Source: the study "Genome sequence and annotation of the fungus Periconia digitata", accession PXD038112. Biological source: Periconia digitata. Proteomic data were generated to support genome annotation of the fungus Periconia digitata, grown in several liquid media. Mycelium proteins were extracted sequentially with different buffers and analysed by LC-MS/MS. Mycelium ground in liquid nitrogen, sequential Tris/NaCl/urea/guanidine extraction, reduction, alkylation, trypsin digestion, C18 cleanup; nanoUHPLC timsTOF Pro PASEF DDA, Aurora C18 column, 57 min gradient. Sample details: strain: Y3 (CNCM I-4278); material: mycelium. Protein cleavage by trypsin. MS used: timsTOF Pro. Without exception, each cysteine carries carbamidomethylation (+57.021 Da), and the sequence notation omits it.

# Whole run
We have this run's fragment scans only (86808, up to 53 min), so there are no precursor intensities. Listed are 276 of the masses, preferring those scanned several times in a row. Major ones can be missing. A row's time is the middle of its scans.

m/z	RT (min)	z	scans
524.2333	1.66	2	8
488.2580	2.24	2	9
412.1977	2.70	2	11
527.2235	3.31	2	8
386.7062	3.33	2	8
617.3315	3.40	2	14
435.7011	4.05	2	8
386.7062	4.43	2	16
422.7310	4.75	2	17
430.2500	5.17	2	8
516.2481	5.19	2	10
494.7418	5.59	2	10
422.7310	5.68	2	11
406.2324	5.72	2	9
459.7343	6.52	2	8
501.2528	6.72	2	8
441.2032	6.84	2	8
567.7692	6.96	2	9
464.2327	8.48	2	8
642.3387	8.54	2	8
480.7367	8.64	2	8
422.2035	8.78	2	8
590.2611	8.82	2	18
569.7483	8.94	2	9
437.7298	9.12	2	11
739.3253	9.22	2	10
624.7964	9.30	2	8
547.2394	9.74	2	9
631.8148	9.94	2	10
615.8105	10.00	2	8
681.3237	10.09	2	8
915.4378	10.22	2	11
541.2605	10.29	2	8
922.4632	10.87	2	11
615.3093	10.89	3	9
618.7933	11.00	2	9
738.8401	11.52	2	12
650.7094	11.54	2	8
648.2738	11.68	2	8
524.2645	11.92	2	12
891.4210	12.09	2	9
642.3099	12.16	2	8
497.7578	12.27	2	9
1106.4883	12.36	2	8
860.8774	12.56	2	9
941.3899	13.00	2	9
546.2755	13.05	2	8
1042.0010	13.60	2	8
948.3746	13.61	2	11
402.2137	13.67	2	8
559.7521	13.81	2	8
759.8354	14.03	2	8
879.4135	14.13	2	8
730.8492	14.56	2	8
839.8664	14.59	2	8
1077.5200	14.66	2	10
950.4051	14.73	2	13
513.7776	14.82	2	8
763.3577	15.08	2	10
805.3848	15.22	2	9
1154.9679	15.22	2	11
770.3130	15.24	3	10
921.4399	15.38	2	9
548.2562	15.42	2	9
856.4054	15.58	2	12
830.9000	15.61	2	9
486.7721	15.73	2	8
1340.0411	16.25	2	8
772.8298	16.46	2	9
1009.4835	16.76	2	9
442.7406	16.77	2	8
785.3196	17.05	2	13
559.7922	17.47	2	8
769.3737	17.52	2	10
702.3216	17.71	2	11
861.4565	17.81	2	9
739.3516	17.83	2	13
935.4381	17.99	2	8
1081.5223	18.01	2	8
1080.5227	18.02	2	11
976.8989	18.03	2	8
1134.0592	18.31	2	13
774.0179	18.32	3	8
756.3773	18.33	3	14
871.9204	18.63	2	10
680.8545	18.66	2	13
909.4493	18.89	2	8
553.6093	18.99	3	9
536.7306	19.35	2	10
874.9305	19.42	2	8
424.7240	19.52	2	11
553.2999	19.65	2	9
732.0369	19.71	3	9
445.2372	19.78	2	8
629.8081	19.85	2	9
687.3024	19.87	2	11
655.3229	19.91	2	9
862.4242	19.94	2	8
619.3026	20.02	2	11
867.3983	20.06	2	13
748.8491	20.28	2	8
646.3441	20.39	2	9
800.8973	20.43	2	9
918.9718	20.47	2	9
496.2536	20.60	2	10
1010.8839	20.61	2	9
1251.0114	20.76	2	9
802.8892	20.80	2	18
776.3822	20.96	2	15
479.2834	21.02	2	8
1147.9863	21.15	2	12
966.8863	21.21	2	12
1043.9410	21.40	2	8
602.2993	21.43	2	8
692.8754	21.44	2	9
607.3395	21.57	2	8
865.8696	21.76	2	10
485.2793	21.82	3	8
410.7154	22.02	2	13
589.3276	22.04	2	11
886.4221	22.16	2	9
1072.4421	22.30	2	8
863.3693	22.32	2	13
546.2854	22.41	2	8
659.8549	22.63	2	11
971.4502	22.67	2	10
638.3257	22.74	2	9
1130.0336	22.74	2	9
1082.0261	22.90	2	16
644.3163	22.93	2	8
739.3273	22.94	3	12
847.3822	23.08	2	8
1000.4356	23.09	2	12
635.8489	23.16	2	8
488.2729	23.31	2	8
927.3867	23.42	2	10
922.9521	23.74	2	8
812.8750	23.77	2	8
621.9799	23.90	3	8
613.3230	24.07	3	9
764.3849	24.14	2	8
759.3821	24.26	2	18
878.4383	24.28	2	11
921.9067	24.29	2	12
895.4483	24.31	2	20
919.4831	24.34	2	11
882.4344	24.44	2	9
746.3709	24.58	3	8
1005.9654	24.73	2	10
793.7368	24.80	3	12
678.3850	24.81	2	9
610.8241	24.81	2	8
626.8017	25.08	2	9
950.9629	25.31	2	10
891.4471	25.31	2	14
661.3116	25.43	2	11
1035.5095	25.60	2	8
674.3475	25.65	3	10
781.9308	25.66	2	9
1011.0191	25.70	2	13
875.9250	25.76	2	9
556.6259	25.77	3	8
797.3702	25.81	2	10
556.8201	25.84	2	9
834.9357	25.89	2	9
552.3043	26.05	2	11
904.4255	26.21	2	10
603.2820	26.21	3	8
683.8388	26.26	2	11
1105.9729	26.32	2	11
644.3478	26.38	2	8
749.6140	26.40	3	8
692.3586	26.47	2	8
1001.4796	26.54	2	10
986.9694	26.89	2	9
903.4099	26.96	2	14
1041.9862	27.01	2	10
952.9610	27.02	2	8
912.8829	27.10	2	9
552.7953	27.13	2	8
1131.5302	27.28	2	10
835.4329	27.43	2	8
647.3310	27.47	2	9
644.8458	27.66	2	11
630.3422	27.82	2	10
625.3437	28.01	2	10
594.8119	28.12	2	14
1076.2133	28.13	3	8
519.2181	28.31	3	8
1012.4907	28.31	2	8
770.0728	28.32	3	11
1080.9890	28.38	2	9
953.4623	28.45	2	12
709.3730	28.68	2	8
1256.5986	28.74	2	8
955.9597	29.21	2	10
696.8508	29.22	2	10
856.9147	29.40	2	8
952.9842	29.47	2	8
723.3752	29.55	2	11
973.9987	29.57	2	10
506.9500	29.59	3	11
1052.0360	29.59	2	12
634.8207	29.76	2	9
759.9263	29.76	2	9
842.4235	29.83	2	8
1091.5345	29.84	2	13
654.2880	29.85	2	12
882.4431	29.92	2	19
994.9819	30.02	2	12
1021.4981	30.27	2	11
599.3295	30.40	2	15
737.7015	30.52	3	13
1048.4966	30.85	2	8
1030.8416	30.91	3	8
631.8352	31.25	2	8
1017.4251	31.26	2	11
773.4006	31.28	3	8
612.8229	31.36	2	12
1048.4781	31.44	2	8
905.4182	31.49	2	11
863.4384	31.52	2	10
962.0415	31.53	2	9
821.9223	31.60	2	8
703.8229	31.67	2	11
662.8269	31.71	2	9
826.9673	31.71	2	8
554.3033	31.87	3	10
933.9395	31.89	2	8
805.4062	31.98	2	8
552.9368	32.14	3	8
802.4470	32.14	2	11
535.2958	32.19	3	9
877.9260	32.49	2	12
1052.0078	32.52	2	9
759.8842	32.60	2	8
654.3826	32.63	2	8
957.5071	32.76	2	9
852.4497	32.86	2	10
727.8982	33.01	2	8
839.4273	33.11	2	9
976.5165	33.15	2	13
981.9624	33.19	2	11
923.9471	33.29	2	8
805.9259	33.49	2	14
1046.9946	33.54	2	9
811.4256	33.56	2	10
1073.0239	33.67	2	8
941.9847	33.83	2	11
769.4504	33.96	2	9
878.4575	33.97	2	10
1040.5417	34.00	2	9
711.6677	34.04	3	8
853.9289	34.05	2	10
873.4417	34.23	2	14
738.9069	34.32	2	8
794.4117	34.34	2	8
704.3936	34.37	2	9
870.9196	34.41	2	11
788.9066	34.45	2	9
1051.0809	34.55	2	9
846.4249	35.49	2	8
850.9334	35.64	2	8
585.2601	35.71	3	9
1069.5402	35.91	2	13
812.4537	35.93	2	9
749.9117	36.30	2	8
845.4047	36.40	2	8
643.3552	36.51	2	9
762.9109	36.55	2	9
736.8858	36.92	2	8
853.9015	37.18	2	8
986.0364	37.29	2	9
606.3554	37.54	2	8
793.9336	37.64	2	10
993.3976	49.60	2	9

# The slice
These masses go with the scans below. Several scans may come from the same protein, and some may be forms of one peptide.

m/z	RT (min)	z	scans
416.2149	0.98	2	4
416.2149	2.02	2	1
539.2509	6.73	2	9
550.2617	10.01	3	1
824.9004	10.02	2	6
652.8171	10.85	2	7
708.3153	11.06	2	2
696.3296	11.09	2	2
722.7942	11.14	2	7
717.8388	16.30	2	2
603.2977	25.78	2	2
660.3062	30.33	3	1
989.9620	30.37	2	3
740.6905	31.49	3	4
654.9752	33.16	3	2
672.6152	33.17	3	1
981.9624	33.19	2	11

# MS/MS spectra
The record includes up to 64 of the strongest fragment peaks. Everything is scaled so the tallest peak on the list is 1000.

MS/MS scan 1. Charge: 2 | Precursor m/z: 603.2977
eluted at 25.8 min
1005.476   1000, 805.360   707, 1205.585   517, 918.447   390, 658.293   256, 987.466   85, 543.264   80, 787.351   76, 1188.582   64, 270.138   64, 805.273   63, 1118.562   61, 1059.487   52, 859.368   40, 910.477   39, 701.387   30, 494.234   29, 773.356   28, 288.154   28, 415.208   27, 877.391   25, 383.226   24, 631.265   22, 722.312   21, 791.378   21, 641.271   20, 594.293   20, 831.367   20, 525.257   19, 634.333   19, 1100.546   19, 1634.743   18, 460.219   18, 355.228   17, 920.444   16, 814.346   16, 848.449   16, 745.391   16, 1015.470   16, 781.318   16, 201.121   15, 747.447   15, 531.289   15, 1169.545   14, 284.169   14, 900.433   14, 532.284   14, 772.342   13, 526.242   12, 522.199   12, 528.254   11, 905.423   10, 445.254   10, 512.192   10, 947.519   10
Call: SLSLFDQMHK
Confidence: 0.99
Source protein: Iron-sulfur cluster biogenesis chaperone, mitochondrial (PDIGIT_LOCUS10318, A0A9W4UK86)
Fragment ions:
201.121 b_2
270.138 b_3-H2O
284.169 y_2
288.154 b_3
383.226 b_4-H2O
415.208 y_3
494.234 y_8-H2O 2+
512.192 int(DQMH)
522.199 int(FDQM)
525.257 y_4-H2O
526.242 y_4-NH3
543.264 y_4
594.293 precursor-H2O 2+
641.271 y_5-NH3
658.293 y_5
787.351 y_6-H2O
791.378 b_7
805.360 y_6
900.433 y_7-H2O
918.447 y_7
987.466 y_8-H2O
1005.476 y_8
1059.487 b_9
1100.546 y_9-H2O
1118.562 y_9
1205.585 precursor

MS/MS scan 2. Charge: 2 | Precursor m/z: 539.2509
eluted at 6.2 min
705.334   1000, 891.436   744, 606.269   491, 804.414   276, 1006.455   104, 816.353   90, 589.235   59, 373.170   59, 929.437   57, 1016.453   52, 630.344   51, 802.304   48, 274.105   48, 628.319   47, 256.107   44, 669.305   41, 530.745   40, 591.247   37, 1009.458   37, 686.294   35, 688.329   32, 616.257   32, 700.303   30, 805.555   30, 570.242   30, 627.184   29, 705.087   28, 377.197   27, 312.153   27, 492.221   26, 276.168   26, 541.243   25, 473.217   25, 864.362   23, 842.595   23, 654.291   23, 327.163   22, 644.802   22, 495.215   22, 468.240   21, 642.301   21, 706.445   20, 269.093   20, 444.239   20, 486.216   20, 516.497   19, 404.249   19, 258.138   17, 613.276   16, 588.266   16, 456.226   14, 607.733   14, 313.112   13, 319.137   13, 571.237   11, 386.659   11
Call: ADSVVNDTEK
Confidence: 0.99
Source protein: Iron-sulfur cluster biogenesis chaperone, mitochondrial (PDIGIT_LOCUS10318, A0A9W4UK86)
Fragment ions:
258.138 y_2-H2O
274.105 b_3
373.170 b_4
377.197 y_3
492.221 y_4
495.215 y_9-NH3 2+
530.745 precursor-NH3 2+
588.266 y_5-H2O
589.235 y_5-NH3
606.269 y_5
705.334 y_6
804.414 y_7
891.436 y_8
1006.455 y_9

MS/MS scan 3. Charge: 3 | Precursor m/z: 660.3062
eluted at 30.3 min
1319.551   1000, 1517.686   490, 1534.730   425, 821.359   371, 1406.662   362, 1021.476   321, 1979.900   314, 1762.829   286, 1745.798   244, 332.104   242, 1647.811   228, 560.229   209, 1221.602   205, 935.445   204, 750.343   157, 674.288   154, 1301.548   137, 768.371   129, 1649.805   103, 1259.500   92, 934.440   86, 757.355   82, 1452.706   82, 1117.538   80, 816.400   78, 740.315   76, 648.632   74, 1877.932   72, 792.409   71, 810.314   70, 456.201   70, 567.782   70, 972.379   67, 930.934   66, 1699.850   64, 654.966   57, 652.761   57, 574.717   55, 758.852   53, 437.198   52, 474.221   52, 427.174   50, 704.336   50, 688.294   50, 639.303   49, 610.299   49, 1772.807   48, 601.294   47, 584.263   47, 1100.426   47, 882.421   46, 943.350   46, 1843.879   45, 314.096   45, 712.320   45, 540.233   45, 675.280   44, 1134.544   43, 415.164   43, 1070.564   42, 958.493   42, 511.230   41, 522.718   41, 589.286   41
Call: TDDLQNASLSLFDQM(ox)HK
Confidence: 0.98
Source protein: Iron-sulfur cluster biogenesis chaperone, mitochondrial (PDIGIT_LOCUS10318, A0A9W4UK86)
Fragment ions:
314.096 b_3-H2O
332.104 b_3
427.174 b_4-H2O
567.782 y_9 2+
674.288 y_5
740.315 b_7-H2O
757.355 y_6-CH4SO
758.852 y_13-H2O 2+
821.359 y_6
930.934 y_16-NH3 2+
934.440 y_7
1021.476 y_8
1070.564 y_9-CH4SO
1117.538 y_9-NH3
1134.544 y_9
1221.602 y_10
1406.662 y_12
1517.686 y_13-NH3
1534.730 y_13
1647.811 y_14
1745.798 y_15-NH3
1762.829 y_15

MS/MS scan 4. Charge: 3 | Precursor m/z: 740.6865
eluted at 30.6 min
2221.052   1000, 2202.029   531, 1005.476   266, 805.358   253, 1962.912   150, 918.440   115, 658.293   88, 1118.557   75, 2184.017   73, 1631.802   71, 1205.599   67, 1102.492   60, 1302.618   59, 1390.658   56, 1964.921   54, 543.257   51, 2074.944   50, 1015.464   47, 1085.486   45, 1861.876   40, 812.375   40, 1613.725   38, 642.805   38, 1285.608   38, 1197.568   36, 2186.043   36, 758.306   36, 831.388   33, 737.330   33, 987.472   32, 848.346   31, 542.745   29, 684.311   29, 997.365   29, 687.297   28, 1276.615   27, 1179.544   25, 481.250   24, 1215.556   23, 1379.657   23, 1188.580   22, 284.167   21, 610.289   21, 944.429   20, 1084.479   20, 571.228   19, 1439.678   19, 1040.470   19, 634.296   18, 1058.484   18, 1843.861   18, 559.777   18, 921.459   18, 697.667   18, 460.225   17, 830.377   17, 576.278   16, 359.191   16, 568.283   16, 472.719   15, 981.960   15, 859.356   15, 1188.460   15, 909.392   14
Relative to scan 1, the neutral mass is about 1014.46 Da heavier. Recurring here: scan 1's y_2, y_4, y_5, y_6, y_7, y_8 and y_9. Moved by the same mass: that scan's b_2 to 1215.556 (b_11 here), b_3 to 1302.618 (b_12 here).
Call: EKTDDLQNASLSLFDQMHK
Confidence: 0.99
Source protein: Iron-sulfur cluster biogenesis chaperone, mitochondrial (PDIGIT_LOCUS10318, A0A9W4UK86)
Fragment ions:
284.167 y_2
359.191 b_3
472.719 b_8 2+
542.745 b_10-H2O 2+
543.257 y_4
559.777 y_9 2+
571.228 b_5-H2O
642.805 b_12-H2O 2+
658.293 y_5
684.311 b_6-H2O
805.358 y_6
812.375 b_7-H2O
830.377 b_7
918.440 y_7
944.429 b_8
981.960 y_17 2+
987.472 y_8-H2O
1005.476 y_8
1015.464 b_9
1084.479 b_10-H2O
1085.486 b_10-NH3
1102.492 b_10
1118.557 y_9
1188.580 y_10-NH3
1197.568 b_11-H2O
1205.599 y_10
1215.556 b_11
1276.615 y_11
1285.608 b_12-NH3
1302.618 b_12
1390.658 y_12
1631.802 y_14
1843.861 y_16-H2O
1861.876 y_16
1962.912 y_17

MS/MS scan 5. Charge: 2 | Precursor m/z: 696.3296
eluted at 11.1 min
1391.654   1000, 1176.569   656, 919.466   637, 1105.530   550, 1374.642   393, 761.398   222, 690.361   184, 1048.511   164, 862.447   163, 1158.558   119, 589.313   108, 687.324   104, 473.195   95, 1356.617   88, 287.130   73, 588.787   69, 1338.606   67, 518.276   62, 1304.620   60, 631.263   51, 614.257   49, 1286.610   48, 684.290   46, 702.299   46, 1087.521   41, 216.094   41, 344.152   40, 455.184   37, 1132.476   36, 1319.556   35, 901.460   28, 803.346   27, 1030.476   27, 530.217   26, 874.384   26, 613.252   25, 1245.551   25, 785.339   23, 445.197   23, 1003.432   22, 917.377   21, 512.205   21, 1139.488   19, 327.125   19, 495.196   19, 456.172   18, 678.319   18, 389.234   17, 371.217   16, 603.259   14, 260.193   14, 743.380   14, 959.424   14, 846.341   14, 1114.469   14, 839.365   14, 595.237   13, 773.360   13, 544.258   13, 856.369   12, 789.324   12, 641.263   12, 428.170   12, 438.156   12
Call: SQAGEGTATAEEIK
Confidence: 0.99
Source protein: Iron-sulfur cluster biogenesis chaperone, mitochondrial (PDIGIT_LOCUS10318, A0A9W4UK86)
Fragment ions:
216.094 b_2
260.193 y_2
287.130 b_3
327.125 b_4-NH3
344.152 b_4
389.234 y_3
445.197 a_5
455.184 b_5-H2O
456.172 b_5-NH3
473.195 b_5
512.205 b_6-H2O
518.276 y_4
530.217 b_6
544.258 y_11-H2O 2+
588.787 y_12 2+
589.313 y_5
613.252 b_7-H2O
631.263 b_7
684.290 b_8-H2O
687.324 precursor-H2O 2+
690.361 y_6
702.299 b_8
743.380 y_7-H2O
761.398 y_7
785.339 b_9-H2O
803.346 b_9
856.369 b_10-H2O
862.447 y_8
874.384 b_10
901.460 y_9-H2O
919.466 y_9
1003.432 b_11
1048.511 y_10
1087.521 y_11-H2O
1105.530 y_11
1114.469 b_12-H2O
1132.476 b_12
1158.558 y_12-H2O
1176.569 y_12
1245.551 b_13
1286.610 y_13-H2O
1304.620 y_13
1391.654 precursor

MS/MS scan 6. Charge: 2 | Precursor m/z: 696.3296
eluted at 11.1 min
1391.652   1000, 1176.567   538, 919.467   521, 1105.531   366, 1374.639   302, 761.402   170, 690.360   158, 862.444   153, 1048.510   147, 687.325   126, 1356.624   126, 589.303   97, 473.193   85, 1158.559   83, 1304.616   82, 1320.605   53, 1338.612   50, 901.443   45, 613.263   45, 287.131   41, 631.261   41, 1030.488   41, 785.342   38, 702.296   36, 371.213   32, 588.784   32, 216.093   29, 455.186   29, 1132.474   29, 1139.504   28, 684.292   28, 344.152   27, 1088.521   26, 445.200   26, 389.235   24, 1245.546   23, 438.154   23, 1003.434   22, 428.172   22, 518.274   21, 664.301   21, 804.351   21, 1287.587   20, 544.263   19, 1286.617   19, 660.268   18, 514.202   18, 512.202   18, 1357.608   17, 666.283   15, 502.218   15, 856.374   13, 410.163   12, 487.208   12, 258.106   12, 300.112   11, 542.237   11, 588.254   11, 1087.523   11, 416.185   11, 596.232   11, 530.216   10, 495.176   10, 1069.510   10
Same precursor as scan 5 and at about the same time. The peaks in common include scan 5's y_7, y_8, y_9, y_10, y_11, y_12, y_12 2+ and y_13.
Call: SQAGEGTATAEEIK
Confidence: 0.99
Source protein: Iron-sulfur cluster biogenesis chaperone, mitochondrial (PDIGIT_LOCUS10318, A0A9W4UK86)
Fragment ions:
216.093 b_2
258.106 int(AGE)
287.131 b_3
344.152 b_4
389.235 y_3
445.200 a_5
455.186 b_5-H2O
473.193 b_5
502.218 a_6
512.202 b_6-H2O
518.274 y_4
530.216 b_6
544.263 y_11-H2O 2+
588.784 y_12 2+
589.303 y_5
631.261 b_7
684.292 b_8-H2O
687.325 precursor-H2O 2+
690.360 y_6
702.296 b_8
761.402 y_7
785.342 b_9-H2O
856.374 b_10-H2O
862.444 y_8
901.443 y_9-H2O
919.467 y_9
1003.434 b_11
1030.488 y_10-H2O
1048.510 y_10
1087.523 y_11-H2O
1105.531 y_11
1132.474 b_12
1158.559 y_12-H2O
1176.567 y_12
1245.546 b_13
1286.617 y_13-H2O
1287.587 y_13-NH3
1304.616 y_13
1391.652 precursor

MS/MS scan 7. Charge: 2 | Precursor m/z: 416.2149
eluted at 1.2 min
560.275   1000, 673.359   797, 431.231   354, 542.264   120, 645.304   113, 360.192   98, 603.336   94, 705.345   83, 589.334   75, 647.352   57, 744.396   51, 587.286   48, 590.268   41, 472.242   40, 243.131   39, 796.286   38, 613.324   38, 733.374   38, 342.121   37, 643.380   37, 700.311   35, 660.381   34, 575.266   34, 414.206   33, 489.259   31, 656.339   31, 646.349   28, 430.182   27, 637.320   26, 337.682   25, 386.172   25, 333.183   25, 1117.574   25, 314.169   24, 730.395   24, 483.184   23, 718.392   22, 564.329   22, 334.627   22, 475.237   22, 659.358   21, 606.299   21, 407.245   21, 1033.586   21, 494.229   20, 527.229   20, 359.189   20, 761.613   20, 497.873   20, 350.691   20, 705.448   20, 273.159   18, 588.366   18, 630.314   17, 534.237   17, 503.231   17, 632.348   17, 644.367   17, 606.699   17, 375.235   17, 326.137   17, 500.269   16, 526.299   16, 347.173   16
Call: SAIEAANR
Confidence: 0.99
Source protein: Iron-sulfur cluster biogenesis chaperone, mitochondrial (PDIGIT_LOCUS10318, A0A9W4UK86)
Fragment ions:
243.131 int(IE)
314.169 int(AIE)
360.192 y_3
414.206 y_4-NH3
431.231 y_4
472.242 b_5
542.264 y_5-H2O
560.275 y_5
656.339 y_6-NH3
673.359 y_6
744.396 y_7

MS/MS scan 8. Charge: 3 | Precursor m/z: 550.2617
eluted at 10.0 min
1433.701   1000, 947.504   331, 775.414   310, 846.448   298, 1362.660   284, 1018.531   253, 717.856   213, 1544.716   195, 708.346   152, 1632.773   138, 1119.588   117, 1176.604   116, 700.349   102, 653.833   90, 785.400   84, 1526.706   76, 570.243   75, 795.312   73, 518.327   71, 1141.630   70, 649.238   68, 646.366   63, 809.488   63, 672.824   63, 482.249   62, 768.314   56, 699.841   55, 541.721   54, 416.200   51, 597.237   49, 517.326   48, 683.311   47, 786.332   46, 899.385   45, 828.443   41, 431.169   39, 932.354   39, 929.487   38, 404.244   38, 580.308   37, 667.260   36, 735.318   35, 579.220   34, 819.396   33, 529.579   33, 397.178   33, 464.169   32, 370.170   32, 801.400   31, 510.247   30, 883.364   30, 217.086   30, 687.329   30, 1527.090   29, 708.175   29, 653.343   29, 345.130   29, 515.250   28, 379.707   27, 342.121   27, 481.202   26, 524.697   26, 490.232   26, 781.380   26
Relative to scan 5, this peptide measures about 257.12 Da heavier. Shifted by that mass: that scan's y_3 to 646.366 (y_5 here), y_5 to 846.448 (y_7 here), y_7 to 1018.531 (y_9 here), y_8 to 1119.588 (y_10 here), y_9 to 1176.604 (y_11 here).
Call: SQAGEGTATAEEIKEK
Confidence: 0.90
Source protein: Iron-sulfur cluster biogenesis chaperone, mitochondrial (PDIGIT_LOCUS10318, A0A9W4UK86)
Fragment ions:
379.707 y_6-NH3 2+
404.244 y_3
517.326 y_4
646.366 y_5
653.343 y_12 2+
672.824 y_13-H2O 2+
687.329 b_14 2+
708.346 y_14-H2O 2+
775.414 y_6
781.380 y_15 2+
786.332 b_9-NH3
828.443 y_7-H2O
846.448 y_7
929.487 y_8-H2O
947.504 y_8
1018.531 y_9
1119.588 y_10
1176.604 y_11
1362.660 y_13
1433.701 y_14
1544.716 y_15-NH3

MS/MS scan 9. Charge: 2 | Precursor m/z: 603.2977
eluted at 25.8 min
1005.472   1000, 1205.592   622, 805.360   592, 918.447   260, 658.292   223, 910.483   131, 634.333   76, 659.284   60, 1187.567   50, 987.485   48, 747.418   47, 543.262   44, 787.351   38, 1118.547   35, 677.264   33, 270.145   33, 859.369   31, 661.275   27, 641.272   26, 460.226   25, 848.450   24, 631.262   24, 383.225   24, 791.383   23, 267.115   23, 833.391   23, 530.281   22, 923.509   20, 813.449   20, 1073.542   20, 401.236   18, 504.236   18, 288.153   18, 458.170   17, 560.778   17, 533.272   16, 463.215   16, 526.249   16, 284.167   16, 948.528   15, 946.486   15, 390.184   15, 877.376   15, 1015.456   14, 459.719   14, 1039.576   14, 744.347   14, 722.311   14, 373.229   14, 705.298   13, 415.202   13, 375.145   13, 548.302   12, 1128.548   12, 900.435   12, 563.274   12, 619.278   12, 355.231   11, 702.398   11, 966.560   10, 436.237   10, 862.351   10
The same precursor as scan 1 and at about the same time. The peaks in common include that scan's y_2, y_3, y_4, y_5, y_6, y_7, y_8 and y_9.
Call: SLSLFDQMHK
Confidence: 0.99
Source protein: Iron-sulfur cluster biogenesis chaperone, mitochondrial (PDIGIT_LOCUS10318, A0A9W4UK86)
Fragment ions:
270.145 b_3-H2O
284.167 y_2
288.153 b_3
383.225 b_4-H2O
401.236 b_4
415.202 y_3
459.719 y_7 2+
463.215 int(SLFD)
543.262 y_4
548.302 b_5
641.272 y_5-NH3
658.292 y_5
787.351 y_6-H2O
791.383 b_7
805.360 y_6
900.435 y_7-H2O
918.447 y_7
1005.472 y_8
1118.547 y_9
1205.592 precursor

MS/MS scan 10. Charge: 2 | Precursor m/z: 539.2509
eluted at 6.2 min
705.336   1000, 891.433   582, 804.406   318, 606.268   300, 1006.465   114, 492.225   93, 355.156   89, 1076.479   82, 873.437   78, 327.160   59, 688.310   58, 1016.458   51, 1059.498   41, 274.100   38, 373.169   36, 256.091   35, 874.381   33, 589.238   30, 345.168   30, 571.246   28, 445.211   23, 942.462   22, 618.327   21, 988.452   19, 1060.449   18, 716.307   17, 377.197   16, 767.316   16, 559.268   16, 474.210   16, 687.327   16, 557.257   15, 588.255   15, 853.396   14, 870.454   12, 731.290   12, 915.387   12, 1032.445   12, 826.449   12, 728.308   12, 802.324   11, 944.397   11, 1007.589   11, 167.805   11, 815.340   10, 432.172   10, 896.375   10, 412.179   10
The same precursor as scan 2 and at about the same time. Shared peaks include scan 2's b_4, y_3, y_4, y_5, y_6, y_7, y_8 and y_9.
Call: ADSVVNDTEK
Confidence: 0.99
Source protein: Iron-sulfur cluster biogenesis chaperone, mitochondrial (PDIGIT_LOCUS10318, A0A9W4UK86)
Fragment ions:
256.091 b_3-H2O
274.100 b_3
355.156 b_4-H2O
373.169 b_4
377.197 y_3
474.210 y_4-H2O
492.225 y_4
588.255 y_5-H2O
589.238 y_5-NH3
606.268 y_5
687.327 y_6-H2O
688.310 y_6-NH3
705.336 y_6
804.406 y_7
891.433 y_8
988.452 y_9-H2O
1006.465 y_9

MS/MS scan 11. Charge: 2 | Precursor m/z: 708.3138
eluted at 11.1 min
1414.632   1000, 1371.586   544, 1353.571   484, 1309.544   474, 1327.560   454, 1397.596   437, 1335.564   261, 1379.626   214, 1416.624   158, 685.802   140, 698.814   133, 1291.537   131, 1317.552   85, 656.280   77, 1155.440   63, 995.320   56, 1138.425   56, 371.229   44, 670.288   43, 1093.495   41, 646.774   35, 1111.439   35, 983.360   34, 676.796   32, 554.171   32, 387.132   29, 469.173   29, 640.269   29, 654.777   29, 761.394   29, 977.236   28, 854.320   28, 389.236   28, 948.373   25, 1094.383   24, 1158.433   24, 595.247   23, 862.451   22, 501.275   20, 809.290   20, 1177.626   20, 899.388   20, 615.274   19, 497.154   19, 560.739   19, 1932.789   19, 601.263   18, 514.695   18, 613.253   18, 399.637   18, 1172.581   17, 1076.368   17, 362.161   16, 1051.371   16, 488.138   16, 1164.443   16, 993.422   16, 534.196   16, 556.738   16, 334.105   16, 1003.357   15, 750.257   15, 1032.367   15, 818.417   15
Call: SQAGEGTATAEEIK with an aluminium ion in place of three protons (+23.958 Da); the site is not settled
Confidence: 0.30
Could also be: another sequence or form, 0.70
Source protein: Iron-sulfur cluster biogenesis chaperone, mitochondrial (PDIGIT_LOCUS10318, A0A9W4UK86), if the peptide is right
Fragment ions:
371.229 y_3-H2O
389.236 y_3
497.154 b_5
554.171 b_6
556.738 y_11-NH3 2+
656.280 y_13-NH3 2+
761.394 y_7
809.290 b_9-H2O
862.451 y_8
1138.425 b_12-H2O

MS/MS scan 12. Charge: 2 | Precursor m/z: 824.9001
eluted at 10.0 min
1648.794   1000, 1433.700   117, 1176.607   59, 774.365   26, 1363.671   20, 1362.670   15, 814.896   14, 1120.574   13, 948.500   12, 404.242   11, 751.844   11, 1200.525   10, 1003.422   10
The same neutral mass as scan 8, at another charge and at about the same time. The peaks in common include scan 8's y_3, y_11, y_13 and y_14.
Call: SQAGEGTATAEEIKEK
Confidence: 0.90
Source protein: Iron-sulfur cluster biogenesis chaperone, mitochondrial (PDIGIT_LOCUS10318, A0A9W4UK86)
Fragment ions:
404.242 y_3
751.844 b_15 2+
1003.422 b_11
1176.607 y_11
1362.670 y_13
1363.671 y_13 isotope
1433.700 y_14
1648.794 precursor

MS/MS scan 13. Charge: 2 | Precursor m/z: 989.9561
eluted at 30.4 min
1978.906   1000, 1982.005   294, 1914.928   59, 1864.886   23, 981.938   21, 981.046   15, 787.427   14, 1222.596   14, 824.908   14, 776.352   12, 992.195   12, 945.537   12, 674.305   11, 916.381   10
Call: TDDLQNASLSLFDQM(ox)HK
Confidence: 0.60
Could also be: another sequence or form, 0.40
Source protein: Iron-sulfur cluster biogenesis chaperone, mitochondrial (PDIGIT_LOCUS10318, A0A9W4UK86), if the peptide is right
Fragment ions:
674.305 y_5
1978.906 precursor

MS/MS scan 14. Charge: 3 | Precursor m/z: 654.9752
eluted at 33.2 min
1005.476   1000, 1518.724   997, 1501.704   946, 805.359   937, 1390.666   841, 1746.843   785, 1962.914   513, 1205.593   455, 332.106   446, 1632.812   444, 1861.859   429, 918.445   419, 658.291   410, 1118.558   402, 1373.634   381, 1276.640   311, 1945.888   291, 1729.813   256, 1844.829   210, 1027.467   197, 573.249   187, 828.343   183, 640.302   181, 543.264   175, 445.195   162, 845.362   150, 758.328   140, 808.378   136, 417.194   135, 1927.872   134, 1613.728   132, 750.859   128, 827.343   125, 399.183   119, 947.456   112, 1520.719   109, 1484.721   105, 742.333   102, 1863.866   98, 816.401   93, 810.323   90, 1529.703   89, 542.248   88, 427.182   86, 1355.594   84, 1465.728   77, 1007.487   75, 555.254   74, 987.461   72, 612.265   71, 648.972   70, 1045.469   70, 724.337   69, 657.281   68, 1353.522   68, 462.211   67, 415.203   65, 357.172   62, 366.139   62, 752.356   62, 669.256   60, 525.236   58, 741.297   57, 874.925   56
Relative to scan 3, the neutral mass is about 15.99 Da lighter. Recurring here: that scan's b_3. Shifted by that mass: that scan's y_5 to 658.291, y_6 to 805.359, y_7 to 918.445, y_8 to 1005.476, y_9 to 1118.558.
Call: TDDLQNASLSLFDQMHK
Confidence: 0.99
Source protein: Iron-sulfur cluster biogenesis chaperone, mitochondrial (PDIGIT_LOCUS10318, A0A9W4UK86)
Fragment ions:
332.106 b_3
357.172 int(DLQ)
415.203 y_3
417.194 a_4
427.182 b_4-H2O
445.195 b_4
543.264 y_4
573.249 b_5
648.972 precursor-H2O 3+
658.291 y_5
741.297 b_7-NH3
750.859 y_13-H2O 2+
758.328 b_7
805.359 y_6
816.401 y_14 2+
827.343 b_8-H2O
828.343 b_8-NH3
845.362 b_8
918.445 y_7
987.461 y_8-H2O
1005.476 y_8
1027.467 b_10-H2O
1045.469 b_10
1118.558 y_9
1205.593 y_10
1276.640 y_11
1373.634 y_12-NH3
1390.666 y_12
1501.704 y_13-NH3
1518.724 y_13
1729.813 y_15-NH3
1746.843 y_15
1844.829 y_16-NH3
1861.859 y_16
1962.914 precursor

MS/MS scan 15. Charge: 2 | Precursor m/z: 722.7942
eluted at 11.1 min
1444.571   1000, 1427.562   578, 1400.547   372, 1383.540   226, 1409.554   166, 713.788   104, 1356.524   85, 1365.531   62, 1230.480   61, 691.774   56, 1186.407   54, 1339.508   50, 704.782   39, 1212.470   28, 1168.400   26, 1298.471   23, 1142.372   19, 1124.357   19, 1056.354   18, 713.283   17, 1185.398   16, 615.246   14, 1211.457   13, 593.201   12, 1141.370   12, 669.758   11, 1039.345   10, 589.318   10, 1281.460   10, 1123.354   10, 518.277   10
Call: SQAGEGTATAEEIK with an iron(III) ion in place of three protons (+52.911 Da); the site is not settled
Confidence: 0.40
Could also be: another sequence or form, 0.60
Source protein: Iron-sulfur cluster biogenesis chaperone, mitochondrial (PDIGIT_LOCUS10318, A0A9W4UK86), if the peptide is right
Fragment ions:
518.277 y_4
589.318 y_5
615.246 y_12 2+
713.788 precursor-H2O 2+
1056.354 b_11
1185.398 b_12
1211.457 y_12-H2O
1212.470 y_12-NH3
1281.460 b_13-NH3
1298.471 b_13
1339.508 y_13-H2O
1444.571 precursor

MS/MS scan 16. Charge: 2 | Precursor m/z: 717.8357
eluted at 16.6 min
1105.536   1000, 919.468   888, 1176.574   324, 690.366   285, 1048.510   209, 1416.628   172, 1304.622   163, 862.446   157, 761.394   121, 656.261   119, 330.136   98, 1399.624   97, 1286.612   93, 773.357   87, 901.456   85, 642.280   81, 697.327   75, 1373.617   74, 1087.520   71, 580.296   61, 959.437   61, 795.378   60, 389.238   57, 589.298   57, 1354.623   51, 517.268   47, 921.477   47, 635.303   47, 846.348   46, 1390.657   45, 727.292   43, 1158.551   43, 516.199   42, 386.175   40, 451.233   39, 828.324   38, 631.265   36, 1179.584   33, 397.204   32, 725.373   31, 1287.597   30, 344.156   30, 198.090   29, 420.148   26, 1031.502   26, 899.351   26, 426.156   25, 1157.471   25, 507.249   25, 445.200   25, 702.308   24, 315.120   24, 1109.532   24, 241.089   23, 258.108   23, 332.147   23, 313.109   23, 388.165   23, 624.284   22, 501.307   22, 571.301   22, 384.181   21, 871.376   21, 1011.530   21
Against scan 5, this peptide measures about 43.01 Da heavier. Recurring here: scan 5's y_6, y_7, y_8, y_9, y_10, y_11, y_12 and y_13. Shifted by that mass: that scan's b_3 to 330.136, b_5 to 516.199, b_9 to 846.348.
Call: (carb)-SQAGEGTATAEEIK
Confidence: 0.85
Could also be: another sequence or form, 0.15
Source protein: Iron-sulfur cluster biogenesis chaperone, mitochondrial (PDIGIT_LOCUS10318, A0A9W4UK86)
Fragment ions:
241.089 b_2-H2O
258.108 int(AGE)
313.109 b_3-NH3
330.136 b_3
389.238 y_3
451.233 y_9-H2O 2+
516.199 b_5
571.301 y_5-H2O
656.261 b_7-H2O
690.366 y_6
727.292 b_8-H2O
761.394 y_7
846.348 b_9
862.446 y_8
901.456 y_9-H2O
919.468 y_9
1031.502 y_10-NH3
1048.510 y_10
1087.520 y_11-H2O
1105.536 y_11
1157.471 b_12-H2O
1158.551 y_12-H2O
1176.574 y_12
1286.612 y_13-H2O
1287.597 y_13-NH3
1304.622 y_13

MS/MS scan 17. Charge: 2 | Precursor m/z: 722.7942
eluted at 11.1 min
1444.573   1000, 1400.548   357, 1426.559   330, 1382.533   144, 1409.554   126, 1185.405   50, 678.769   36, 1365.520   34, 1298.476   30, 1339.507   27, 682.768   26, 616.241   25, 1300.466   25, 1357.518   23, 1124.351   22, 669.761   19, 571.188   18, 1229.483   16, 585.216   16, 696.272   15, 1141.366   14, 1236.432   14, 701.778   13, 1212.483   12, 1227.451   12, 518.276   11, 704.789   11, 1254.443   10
Call: SQAGEGTATAEEIK plus an iron(III) ion in place of three protons (+52.911 Da), site not determined
Confidence: 0.40
Could also be: another sequence or form, 0.60
Source protein: Iron-sulfur cluster biogenesis chaperone, mitochondrial (PDIGIT_LOCUS10318, A0A9W4UK86), if the peptide is right
Fragment ions:
518.276 y_4
1185.405 b_12
1212.483 y_12-NH3
1229.483 y_12
1298.476 b_13
1357.518 y_13
1444.573 precursor

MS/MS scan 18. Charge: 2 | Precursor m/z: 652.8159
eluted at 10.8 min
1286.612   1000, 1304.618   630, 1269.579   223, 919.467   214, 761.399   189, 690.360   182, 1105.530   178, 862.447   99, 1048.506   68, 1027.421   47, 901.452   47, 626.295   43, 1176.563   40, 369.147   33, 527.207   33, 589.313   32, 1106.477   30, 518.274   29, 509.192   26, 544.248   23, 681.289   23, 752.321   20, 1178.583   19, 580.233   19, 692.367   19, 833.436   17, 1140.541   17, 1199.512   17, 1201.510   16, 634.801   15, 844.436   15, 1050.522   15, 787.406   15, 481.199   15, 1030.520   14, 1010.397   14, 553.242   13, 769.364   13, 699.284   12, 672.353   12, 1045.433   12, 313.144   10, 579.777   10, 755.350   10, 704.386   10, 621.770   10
Compared with scan 5, the neutral mass is about 87.03 Da lighter. Recurring here: scan 5's y_5, y_6, y_7, y_8, y_9, y_10, y_11 and y_12. Shifted by that mass: that scan's b_12 to 1045.433 (b_11 here).
Call: QAGEGTATAEEIK
Confidence: 0.99
Source protein: Iron-sulfur cluster biogenesis chaperone, mitochondrial (PDIGIT_LOCUS10318, A0A9W4UK86)
Fragment ions:
518.274 y_4
527.207 b_6-NH3
579.777 y_12-H2O 2+
589.313 y_5
672.353 y_6-H2O
690.360 y_6
699.284 b_8-NH3
761.399 y_7
844.436 y_8-H2O
862.447 y_8
901.452 y_9-H2O
919.467 y_9
1027.421 b_11-H2O
1045.433 b_11
1048.506 y_10
1105.530 y_11
1176.563 y_12
1304.618 precursor

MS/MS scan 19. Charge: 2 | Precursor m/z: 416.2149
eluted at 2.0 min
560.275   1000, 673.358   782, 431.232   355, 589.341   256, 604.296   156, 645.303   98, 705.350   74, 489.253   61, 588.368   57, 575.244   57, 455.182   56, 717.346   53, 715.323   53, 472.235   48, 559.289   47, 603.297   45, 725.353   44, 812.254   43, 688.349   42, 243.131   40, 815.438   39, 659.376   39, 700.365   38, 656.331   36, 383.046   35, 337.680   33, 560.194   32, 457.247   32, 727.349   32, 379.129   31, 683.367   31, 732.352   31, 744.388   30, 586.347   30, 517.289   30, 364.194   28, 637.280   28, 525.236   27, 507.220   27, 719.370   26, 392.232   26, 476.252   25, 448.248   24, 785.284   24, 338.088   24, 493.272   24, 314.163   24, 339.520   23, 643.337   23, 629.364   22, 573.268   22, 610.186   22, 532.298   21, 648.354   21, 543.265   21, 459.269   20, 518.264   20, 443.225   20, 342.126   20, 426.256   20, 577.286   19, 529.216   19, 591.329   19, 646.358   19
The same precursor as scan 7. The peaks in common include that scan's b_5, y_4, y_5, y_6 and y_7.
Call: SAIEAANR
Confidence: 0.98
Source protein: Iron-sulfur cluster biogenesis chaperone, mitochondrial (PDIGIT_LOCUS10318, A0A9W4UK86)
Fragment ions:
243.131 int(IE)
431.232 y_4
472.235 b_5
543.265 b_6
560.275 y_5
656.331 y_6-NH3
673.358 y_6
744.388 y_7

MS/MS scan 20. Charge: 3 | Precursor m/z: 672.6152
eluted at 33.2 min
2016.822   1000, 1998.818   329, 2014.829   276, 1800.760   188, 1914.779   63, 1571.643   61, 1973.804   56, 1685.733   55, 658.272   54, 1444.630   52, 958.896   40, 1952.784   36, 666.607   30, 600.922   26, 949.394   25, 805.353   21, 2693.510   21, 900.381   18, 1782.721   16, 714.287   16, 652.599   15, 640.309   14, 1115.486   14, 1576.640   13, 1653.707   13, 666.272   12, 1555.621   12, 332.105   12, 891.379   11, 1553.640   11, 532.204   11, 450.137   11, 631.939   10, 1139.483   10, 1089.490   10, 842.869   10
Call: TDDLQNASLSLFDQMHK plus an iron(III) ion in place of three protons (+52.911 Da), site not determined
Confidence: 0.40
Could also be: another sequence or form, 0.60
Source protein: Iron-sulfur cluster biogenesis chaperone, mitochondrial (PDIGIT_LOCUS10318, A0A9W4UK86), if the peptide is right
Fragment ions:
332.105 b_3
666.607 precursor-H2O 3+
842.869 y_14 2+
891.379 y_15-H2O 2+
900.381 y_15 2+
1553.640 y_13-H2O
1571.643 y_13
1782.721 y_15-NH3
1914.779 y_16

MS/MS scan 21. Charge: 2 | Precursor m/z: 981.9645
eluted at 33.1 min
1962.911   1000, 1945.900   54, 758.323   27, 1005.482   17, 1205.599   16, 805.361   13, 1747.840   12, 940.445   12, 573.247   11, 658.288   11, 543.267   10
Same neutral mass as scan 14, at another charge and at about the same time. Recurring here: scan 14's b_5, b_7, y_4, y_5, y_6, y_8 and y_10.
Call: TDDLQNASLSLFDQMHK
Confidence: 0.90
Source protein: Iron-sulfur cluster biogenesis chaperone, mitochondrial (PDIGIT_LOCUS10318, A0A9W4UK86)
Fragment ions:
543.267 y_4
573.247 b_5
658.288 y_5
758.323 b_7
805.361 y_6
940.445 b_9-H2O
1005.482 y_8
1205.599 y_10
1962.911 precursor

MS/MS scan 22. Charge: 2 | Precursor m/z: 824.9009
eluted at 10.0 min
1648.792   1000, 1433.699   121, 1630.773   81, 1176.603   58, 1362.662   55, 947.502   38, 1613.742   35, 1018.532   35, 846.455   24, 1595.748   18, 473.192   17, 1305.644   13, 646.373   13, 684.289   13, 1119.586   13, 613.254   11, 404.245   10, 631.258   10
The same precursor as scan 12 and at about the same time. Shared peaks include scan 12's y_3, y_11, y_13 and y_14.
Call: SQAGEGTATAEEIKEK
Confidence: 0.99
Source protein: Iron-sulfur cluster biogenesis chaperone, mitochondrial (PDIGIT_LOCUS10318, A0A9W4UK86)
Fragment ions:
404.245 y_3
473.192 b_5
613.254 b_7-H2O
631.258 b_7
646.373 y_5
684.289 b_8-H2O
846.455 y_7
947.502 y_8
1018.532 y_9
1119.586 y_10
1176.603 y_11
1305.644 y_12
1362.662 y_13
1433.699 y_14
1648.792 precursor

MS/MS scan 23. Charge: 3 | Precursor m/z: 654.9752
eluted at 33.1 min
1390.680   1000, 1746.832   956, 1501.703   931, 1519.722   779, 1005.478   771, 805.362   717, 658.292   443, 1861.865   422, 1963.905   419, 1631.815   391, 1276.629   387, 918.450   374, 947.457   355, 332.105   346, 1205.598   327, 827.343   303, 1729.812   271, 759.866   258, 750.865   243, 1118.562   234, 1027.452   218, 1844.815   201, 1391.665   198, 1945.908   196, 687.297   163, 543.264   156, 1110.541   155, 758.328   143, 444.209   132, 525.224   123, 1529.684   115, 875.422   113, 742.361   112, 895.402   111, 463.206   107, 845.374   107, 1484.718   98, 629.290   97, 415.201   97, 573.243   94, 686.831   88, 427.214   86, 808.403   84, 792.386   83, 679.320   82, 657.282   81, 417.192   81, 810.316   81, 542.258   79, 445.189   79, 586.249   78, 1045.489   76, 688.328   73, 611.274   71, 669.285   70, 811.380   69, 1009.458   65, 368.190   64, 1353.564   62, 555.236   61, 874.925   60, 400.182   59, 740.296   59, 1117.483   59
Same precursor as scan 14 and at about the same time. Recurring here: that scan's y_7, y_8, y_9, y_10, y_11, y_12, y_15 and y_16.
Call: TDDLQNASLSLFDQMHK
Confidence: 0.99
Source protein: Iron-sulfur cluster biogenesis chaperone, mitochondrial (PDIGIT_LOCUS10318, A0A9W4UK86)
Fragment ions:
332.105 b_3
445.189 b_4
543.264 y_4
555.236 b_5-H2O
573.243 b_5
658.292 y_5
669.285 b_6-H2O
686.831 y_12-H2O 2+
687.297 b_6
750.865 y_13-H2O 2+
758.328 b_7
759.866 y_13 2+
805.362 y_6
827.343 b_8-H2O
845.374 b_8
918.450 y_7
1005.478 y_8
1027.452 b_10-H2O
1045.489 b_10
1118.562 y_9
1205.598 y_10
1276.629 y_11
1390.680 y_12
1501.703 y_13-NH3
1631.815 y_14
1729.812 y_15-NH3
1746.832 y_15
1844.815 y_16-NH3
1861.865 y_16

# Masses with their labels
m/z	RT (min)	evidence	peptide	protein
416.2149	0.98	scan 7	SAIEAANR	Iron-sulfur cluster biogenesis chaperone, mitochondrial (A0A9W4UK86)
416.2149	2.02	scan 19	SAIEAANR	Iron-sulfur cluster biogenesis chaperone, mitochondrial (A0A9W4UK86)
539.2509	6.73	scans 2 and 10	ADSVVNDTEK	Iron-sulfur cluster biogenesis chaperone, mitochondrial (A0A9W4UK86)
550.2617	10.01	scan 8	SQAGEGTATAEEIKEK	Iron-sulfur cluster biogenesis chaperone, mitochondrial (A0A9W4UK86)
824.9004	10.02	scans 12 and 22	SQAGEGTATAEEIKEK	Iron-sulfur cluster biogenesis chaperone, mitochondrial (A0A9W4UK86)
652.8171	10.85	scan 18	QAGEGTATAEEIK	Iron-sulfur cluster biogenesis chaperone, mitochondrial (A0A9W4UK86)
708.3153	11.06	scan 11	SQAGEGTATAEEIK and an aluminium ion in place of three protons (+23.958 Da), position not fixed by the fragments (only a guess)	Iron-sulfur cluster biogenesis chaperone, mitochondrial (A0A9W4UK86), if the peptide is right
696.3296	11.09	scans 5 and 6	SQAGEGTATAEEIK	Iron-sulfur cluster biogenesis chaperone, mitochondrial (A0A9W4UK86)
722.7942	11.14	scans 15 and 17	SQAGEGTATAEEIK and an iron(III) ion in place of three protons (+52.911 Da), position not fixed by the fragments (only a guess)	Iron-sulfur cluster biogenesis chaperone, mitochondrial (A0A9W4UK86), if the peptide is right
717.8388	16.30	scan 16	(carb)-SQAGEGTATAEEIK	Iron-sulfur cluster biogenesis chaperone, mitochondrial (A0A9W4UK86)
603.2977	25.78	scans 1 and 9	SLSLFDQMHK	Iron-sulfur cluster biogenesis chaperone, mitochondrial (A0A9W4UK86)
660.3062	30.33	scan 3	TDDLQNASLSLFDQM(ox)HK	Iron-sulfur cluster biogenesis chaperone, mitochondrial (A0A9W4UK86)
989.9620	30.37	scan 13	TDDLQNASLSLFDQM(ox)HK (uncertain)	Iron-sulfur cluster biogenesis chaperone, mitochondrial (A0A9W4UK86), if the peptide is right
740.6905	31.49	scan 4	EKTDDLQNASLSLFDQMHK	Iron-sulfur cluster biogenesis chaperone, mitochondrial (A0A9W4UK86)
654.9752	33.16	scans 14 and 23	TDDLQNASLSLFDQMHK	Iron-sulfur cluster biogenesis chaperone, mitochondrial (A0A9W4UK86)
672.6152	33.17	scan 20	TDDLQNASLSLFDQMHK, carrying an iron(III) ion in place of three protons (+52.911 Da) at an undetermined site (only a guess)	Iron-sulfur cluster biogenesis chaperone, mitochondrial (A0A9W4UK86), if the peptide is right
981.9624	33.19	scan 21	TDDLQNASLSLFDQMHK	Iron-sulfur cluster biogenesis chaperone, mitochondrial (A0A9W4UK86)

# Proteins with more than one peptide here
- Scans 1, 2, 3, 4, 5, 6, 7, 8, 9, 10, 12, 14, 16, 18, 19, 21, 22 and 23: 8 peptides of Iron-sulfur cluster biogenesis chaperone, mitochondrial (PDIGIT_LOCUS10318, A0A9W4UK86). These scans cover residues 572-589 and 620-652 of its 675 residues. Scans 11, 13, 15, 17 and 20 may belong here too.